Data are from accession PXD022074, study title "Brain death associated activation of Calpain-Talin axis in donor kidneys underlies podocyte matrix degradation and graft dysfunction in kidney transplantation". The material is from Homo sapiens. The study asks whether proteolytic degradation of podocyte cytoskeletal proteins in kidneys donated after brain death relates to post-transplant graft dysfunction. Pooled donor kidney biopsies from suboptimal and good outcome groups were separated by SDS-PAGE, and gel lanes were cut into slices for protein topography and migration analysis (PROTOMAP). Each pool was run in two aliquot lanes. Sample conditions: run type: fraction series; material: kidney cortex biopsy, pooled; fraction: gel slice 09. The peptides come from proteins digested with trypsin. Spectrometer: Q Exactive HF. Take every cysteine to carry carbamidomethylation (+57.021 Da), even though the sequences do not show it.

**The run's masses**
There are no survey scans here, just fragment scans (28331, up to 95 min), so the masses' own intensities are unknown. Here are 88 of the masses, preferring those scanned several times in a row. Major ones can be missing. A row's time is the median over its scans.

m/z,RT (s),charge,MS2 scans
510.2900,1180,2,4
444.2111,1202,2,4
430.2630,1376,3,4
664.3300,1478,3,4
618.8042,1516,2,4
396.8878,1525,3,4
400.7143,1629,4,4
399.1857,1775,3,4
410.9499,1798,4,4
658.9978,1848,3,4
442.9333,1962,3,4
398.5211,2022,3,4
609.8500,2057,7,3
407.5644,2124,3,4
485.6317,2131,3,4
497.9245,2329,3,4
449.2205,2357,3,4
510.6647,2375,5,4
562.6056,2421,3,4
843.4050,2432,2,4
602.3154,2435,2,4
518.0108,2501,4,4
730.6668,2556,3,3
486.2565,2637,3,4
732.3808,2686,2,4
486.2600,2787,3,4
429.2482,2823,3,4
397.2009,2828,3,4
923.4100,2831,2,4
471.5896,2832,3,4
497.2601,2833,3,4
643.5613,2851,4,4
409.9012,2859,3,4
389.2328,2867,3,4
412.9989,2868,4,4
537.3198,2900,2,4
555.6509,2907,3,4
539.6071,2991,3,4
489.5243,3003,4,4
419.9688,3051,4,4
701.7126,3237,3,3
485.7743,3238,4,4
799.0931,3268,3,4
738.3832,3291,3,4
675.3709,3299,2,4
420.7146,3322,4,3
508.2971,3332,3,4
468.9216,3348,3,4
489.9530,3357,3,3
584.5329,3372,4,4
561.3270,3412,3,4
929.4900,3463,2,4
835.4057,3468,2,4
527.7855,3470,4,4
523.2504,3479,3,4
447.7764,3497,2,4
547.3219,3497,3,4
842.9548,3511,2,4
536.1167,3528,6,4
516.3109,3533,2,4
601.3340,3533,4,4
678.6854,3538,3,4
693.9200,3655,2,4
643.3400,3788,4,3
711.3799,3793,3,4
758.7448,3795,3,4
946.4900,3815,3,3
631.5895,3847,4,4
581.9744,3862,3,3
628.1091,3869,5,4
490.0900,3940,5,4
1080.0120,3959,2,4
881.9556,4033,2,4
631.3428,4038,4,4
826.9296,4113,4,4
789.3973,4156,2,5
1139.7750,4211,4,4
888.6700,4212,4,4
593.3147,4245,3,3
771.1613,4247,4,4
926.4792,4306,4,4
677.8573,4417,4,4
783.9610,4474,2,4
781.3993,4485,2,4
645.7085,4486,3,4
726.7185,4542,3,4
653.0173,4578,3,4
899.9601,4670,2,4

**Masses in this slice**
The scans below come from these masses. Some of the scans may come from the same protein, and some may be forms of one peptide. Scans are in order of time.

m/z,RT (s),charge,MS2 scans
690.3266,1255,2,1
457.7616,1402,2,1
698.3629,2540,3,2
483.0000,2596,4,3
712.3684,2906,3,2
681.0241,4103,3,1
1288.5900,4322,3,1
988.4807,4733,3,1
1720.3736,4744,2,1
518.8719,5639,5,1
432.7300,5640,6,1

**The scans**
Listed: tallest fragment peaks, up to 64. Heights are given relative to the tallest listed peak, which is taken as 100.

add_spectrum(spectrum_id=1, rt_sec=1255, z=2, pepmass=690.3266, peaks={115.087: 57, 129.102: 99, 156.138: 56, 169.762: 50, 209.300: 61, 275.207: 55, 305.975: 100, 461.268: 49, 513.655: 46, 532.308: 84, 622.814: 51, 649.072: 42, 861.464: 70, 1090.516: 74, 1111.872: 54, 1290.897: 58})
Best candidate: AAM[Oxidation]DNSEIAGEKK 0.90
From: MICOS complex subunit MIC60 (IMMT, Q16891)
Fragment matches: a2 115.087, y1-18 129.102, y2 275.207, y4 461.268, y5 532.308, y8 861.464, y10 1090.516

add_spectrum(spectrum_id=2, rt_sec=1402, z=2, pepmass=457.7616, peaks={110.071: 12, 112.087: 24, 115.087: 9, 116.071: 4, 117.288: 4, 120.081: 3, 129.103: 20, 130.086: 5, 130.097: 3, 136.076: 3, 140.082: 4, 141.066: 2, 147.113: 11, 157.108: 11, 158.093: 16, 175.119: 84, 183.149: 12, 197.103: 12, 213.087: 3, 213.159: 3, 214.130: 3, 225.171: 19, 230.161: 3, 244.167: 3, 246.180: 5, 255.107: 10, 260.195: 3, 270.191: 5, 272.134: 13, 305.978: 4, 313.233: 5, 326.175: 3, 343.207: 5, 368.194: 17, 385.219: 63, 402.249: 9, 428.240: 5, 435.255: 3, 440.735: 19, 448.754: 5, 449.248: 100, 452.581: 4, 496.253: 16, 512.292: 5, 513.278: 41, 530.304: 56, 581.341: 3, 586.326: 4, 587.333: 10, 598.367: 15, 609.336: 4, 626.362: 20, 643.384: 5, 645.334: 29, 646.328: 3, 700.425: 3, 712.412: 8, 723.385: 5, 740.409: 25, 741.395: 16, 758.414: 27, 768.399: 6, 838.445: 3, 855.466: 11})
Best candidate: RIDQLNR 0.90
Fragment matches: immonium R-17 112.087, y1-18 157.108, y1-17 158.093, y1 175.119, b2 270.191, y2-17 272.134, b3-17 368.194, b3 385.219, y3 402.249, precursor-18^2 448.754, precursor-17^2 449.248, b4-17 496.253, y4-18 512.292, b4 513.278, y4 530.304, a5 598.367, b5-17 609.336, b5 626.362, y5 645.334, a6 712.412, b6-17 723.385, b6 740.409, y6-17 741.395, y6 758.414

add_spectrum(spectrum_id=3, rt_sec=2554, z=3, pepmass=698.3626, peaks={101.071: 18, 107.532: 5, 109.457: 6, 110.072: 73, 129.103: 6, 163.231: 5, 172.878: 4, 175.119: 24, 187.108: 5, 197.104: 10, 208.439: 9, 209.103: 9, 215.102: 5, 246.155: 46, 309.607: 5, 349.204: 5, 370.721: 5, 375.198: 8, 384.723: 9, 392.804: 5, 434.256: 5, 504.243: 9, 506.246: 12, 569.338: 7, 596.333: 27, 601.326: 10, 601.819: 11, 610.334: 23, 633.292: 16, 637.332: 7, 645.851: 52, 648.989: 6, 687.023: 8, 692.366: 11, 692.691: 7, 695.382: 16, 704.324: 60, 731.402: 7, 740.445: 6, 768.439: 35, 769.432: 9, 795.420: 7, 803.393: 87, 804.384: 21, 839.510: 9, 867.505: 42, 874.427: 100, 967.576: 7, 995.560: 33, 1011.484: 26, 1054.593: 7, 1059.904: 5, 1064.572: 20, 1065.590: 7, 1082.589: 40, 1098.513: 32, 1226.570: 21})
Best candidate: LRGIEQAVQSHAVAEEEAR 0.99
From: MICOS complex subunit MIC60 (IMMT, Q16891)
Fragment matches: immonium Q 101.071, immonium H 110.072, y1 175.119, int HA 209.103, y2 246.155, b6^2 349.204, y3 375.198, b7^2 384.723, b8^2 434.256, y4 504.243, y9^2 506.246, b5 569.338, b11-18^2 601.326, b11-17^2 601.819, b11^2 610.334, y5 633.292, b12-17^2 637.332, b12^2 645.851, precursor-18^3 692.366, precursor-17^3 692.691, b13^2 695.382, y6 704.324, a7 740.445, b7 768.439, b15^2 795.420, y7 803.393, a8 839.510, b8 867.505, y8 874.427, b9 995.560, y9 1011.484, a10 1054.593, b10-18 1064.572, b10 1082.589, y10 1098.513, y11 1226.570

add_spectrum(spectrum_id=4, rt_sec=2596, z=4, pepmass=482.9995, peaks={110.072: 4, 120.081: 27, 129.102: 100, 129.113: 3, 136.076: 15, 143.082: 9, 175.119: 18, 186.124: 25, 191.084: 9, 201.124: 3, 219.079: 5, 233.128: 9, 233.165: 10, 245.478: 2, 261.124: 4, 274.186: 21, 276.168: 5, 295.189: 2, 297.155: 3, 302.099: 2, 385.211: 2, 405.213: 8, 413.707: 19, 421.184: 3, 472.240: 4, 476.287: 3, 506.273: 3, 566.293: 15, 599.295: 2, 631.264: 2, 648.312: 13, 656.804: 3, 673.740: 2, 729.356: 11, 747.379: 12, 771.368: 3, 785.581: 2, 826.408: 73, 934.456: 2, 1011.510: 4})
Best candidate: LFKEVDGEGKPYYEVR 0.99
From: Dipeptidyl peptidase 3 (DPP3, Q9NY33)
Fragment matches: immonium F 120.081, immonium R 129.113, immonium Y 136.076, y1 175.119, b3-18^2 186.124, int PY-28 233.128, a2 233.165, int PY 261.124, y2 274.186, int FK 276.168, int DGE 302.099, int FKE 405.213, y6^2 413.707, int KEVD 472.240, y4 566.293, y10^2 599.295, y11^2 656.804, y5 729.356, y6 826.408

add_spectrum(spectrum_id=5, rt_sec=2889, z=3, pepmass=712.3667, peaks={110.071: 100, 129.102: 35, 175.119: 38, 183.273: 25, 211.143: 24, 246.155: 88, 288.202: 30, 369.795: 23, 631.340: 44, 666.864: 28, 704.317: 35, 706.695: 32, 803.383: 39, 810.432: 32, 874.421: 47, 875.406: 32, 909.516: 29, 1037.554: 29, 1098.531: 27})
Best candidate: [Acetyl]-LRGIEQAVQSHAVAEEEAR 0.35
From: MICOS complex subunit MIC60 (IMMT, Q16891), if the peptide is right
Fragment matches: immonium H 110.071, y1 175.119, y2 246.155, b11^2 631.340, b12^2 666.864, y6 704.317, precursor-17^3 706.695, y7 803.383, b7 810.432, y8 874.421, b8 909.516, b9 1037.554, y10 1098.531

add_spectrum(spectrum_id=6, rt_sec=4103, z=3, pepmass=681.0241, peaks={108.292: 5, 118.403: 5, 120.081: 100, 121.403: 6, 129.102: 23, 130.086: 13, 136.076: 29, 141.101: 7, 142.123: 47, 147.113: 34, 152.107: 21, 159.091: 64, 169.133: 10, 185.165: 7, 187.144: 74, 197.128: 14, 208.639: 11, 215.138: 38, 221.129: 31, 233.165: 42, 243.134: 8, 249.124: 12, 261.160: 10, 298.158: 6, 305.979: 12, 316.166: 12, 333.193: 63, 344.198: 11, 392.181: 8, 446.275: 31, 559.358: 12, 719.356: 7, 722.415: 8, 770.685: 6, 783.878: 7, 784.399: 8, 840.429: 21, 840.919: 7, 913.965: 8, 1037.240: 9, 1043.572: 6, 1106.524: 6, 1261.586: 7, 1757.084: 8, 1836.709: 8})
Best candidate: LTFLEEDDKDLYILWK 0.99
From: Dipeptidyl peptidase 3 (DPP3, Q9NY33)
Fragment matches: immonium F 120.081, y1-18 129.102, y1-17 130.086, immonium Y 136.076, y1 147.113, immonium W 159.091, a2 187.144, b2-18 197.128, b2 215.138, int TF-28 221.129, int FL-28 233.165, int LE 243.134, int TF 249.124, int FL 261.160, y2-17 316.166, y2 333.193, b3-18 344.198, int DLY 392.181, y3 446.275, y4 559.358, y11^2 719.356, y5 722.415, y12^2 783.878, y13^2 840.429, y14^2 913.965

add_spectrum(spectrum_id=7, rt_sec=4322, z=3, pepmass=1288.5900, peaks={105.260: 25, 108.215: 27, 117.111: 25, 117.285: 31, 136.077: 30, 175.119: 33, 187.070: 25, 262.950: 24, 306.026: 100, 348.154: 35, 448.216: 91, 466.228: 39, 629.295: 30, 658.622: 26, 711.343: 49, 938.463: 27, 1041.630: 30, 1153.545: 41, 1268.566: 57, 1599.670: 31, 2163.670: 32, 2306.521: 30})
Best candidate: EGITTYFSGNCTMEDAKLAQDFLDSQNLSAYNTR via the M+3 peak 0.50 / EGITTYFSGN[Deamidated]CTMEDAKLAQDFLDSQNLSAYNTR via the M+2 peak 0.05
The 1 Da shift has two readings: isotope or deamidation.
From: Dipeptidyl peptidase 3 (DPP3, Q9NY33), if the peptide is right
Fragment matches under the best match: immonium Y 136.077, y1 175.119, b2 187.070, y6 711.343, y8 938.463, y10 1153.545, y11 1268.566

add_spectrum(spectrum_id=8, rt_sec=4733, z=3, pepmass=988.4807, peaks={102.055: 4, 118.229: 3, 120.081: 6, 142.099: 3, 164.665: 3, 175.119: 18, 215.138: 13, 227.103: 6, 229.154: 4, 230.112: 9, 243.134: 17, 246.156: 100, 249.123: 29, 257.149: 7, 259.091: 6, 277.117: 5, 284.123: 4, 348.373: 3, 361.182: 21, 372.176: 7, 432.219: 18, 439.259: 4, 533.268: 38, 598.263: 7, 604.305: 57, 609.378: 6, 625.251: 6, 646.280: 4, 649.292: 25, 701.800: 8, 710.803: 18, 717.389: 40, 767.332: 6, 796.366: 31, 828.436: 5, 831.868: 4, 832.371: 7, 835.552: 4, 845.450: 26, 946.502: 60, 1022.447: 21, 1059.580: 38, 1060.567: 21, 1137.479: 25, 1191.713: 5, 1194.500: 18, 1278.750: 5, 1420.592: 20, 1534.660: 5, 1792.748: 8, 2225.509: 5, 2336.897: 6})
Best candidate: [Acetyl]-SFSERFPEDGPELEEILTQLATADAR 0.85
From: Dipeptidyl peptidase 3 (DPP3, Q9NY33)
Fragment matches: a1 102.055, immonium F 120.081, y1 175.119, int LT 215.138, int PE 227.103, int TQ 230.112, int EL 243.134, y2 246.156, a2 249.123, int EE 259.091, b2 277.117, int GPE 284.123, y3 361.182, int ELE 372.176, y4 432.219, y5 533.268, y6 604.305, b11^2 646.280, b5 649.292, b12-18^2 701.800, b12^2 710.803, y7 717.389, b6 796.366, b14^2 831.868, b14^2 isotope 832.371, y8 845.450, y9 946.502, b8 1022.447, y10 1059.580, b9 1137.479, b10 1194.500, b12 1420.592

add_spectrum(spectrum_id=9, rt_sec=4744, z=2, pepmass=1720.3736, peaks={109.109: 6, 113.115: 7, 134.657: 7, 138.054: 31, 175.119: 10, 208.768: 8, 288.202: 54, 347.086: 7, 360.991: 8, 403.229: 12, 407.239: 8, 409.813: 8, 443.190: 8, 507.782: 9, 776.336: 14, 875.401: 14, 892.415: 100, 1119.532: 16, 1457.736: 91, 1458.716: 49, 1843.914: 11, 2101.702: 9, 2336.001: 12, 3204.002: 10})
Best candidate: FLTPDFTSLDVLTFAGSGIPAGINIPNYDDLR 0.60
From: Dipeptidyl peptidase 3 (DPP3, Q9NY33), if the peptide is right
Fragment matches: y1 175.119, y2 288.202, y3 403.229, y7 892.415, y9 1119.532, y13 1457.736

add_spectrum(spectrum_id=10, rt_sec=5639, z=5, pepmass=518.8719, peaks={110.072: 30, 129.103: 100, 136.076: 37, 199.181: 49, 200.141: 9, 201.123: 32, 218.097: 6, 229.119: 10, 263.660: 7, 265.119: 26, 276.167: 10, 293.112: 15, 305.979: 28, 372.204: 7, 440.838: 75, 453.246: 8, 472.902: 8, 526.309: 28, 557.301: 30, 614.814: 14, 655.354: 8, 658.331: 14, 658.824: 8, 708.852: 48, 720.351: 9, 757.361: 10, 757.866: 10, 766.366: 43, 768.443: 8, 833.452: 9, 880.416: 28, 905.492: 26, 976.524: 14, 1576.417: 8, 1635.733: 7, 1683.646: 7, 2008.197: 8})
Best candidate: ILAKYEIDLDTSDHAHLEHITR 0.99
From: ATP-dependent 6-phosphofructokinase, muscle type (PFKM, P08237)
Fragment matches: immonium H 110.072, immonium Y 136.076, a2 199.181, int AK 200.141, int ID-28 201.123, int ID 229.119, y4^2 263.660, int YE-28 265.119, y2 276.167, int YE 293.112, y7^2 453.246, y12^3 472.902, y4 526.309, y9^2 557.301, y10^2 614.814, y5 655.354, y11^2 658.331, y12^2 708.852, y13-18^2 757.361, y13-17^2 757.866, y13^2 766.366, y6 768.443, y15^2 880.416, y7 905.492, y8 976.524

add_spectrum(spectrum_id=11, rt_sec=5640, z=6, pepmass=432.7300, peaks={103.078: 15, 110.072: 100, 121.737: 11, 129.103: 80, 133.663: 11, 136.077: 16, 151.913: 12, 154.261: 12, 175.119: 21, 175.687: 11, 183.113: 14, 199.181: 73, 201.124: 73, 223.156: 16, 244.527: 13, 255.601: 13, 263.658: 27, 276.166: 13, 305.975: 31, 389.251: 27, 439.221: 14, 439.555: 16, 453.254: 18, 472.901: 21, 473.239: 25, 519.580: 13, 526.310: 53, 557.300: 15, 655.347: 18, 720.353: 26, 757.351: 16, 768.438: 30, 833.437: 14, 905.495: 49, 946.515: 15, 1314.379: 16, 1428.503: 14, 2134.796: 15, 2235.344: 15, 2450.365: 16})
Best candidate: ILAKYEIDLDTSDHAHLEHITR via the M+1 peak 0.98
From: ATP-dependent 6-phosphofructokinase, muscle type (PFKM, P08237)
Fragment matches: immonium H 110.072, immonium Y 136.077, y1 175.119, a2 199.181, y4^2 263.658, y2 276.166, y3 389.251, y11^3 439.221, y11^3 isotope 439.555, y7^2 453.254, y12^3 472.901, y12^3 isotope 473.239, y4 526.310, y9^2 557.300, y5 655.347, y13-18^2 757.351, y6 768.438, y7 905.495, b8 946.515

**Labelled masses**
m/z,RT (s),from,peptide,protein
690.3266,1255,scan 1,AAM[Oxidation]DNSEIAGEKK,IMMT
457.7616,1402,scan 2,RIDQLNR,-
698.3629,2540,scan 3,LRGIEQAVQSHAVAEEEAR,IMMT
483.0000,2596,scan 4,LFKEVDGEGKPYYEVR,DPP3
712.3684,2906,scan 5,[Acetyl]-LRGIEQAVQSHAVAEEEAR (only a guess),"IMMT, if the peptide is right"
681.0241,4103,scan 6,LTFLEEDDKDLYILWK,DPP3
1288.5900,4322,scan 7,EGITTYFSGNCTMEDAKLAQDFLDSQNLSAYNTR via the M+3 peak (uncertain),"DPP3, if the peptide is right"
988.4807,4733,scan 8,[Acetyl]-SFSERFPEDGPELEEILTQLATADAR,DPP3
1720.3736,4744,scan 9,FLTPDFTSLDVLTFAGSGIPAGINIPNYDDLR (uncertain),"DPP3, if the peptide is right"
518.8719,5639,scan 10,ILAKYEIDLDTSDHAHLEHITR,PFKM
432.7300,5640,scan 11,ILAKYEIDLDTSDHAHLEHITR via the M+1 peak,PFKM

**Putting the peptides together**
- Scans 1 and 3: 2 peptides of MICOS complex subunit MIC60 (IMMT, Q16891). These scans cover residues 258-270 and 546-564 of its 758 residues. Scan 5 may belong here too.
- Scans 4, 6 and 8: 3 peptides of Dipeptidyl peptidase 3 (DPP3, Q9NY33). These scans cover residues 200-215, 424-439 and 699-724 of its 737 residues. Scans 7 and 9 may belong here too.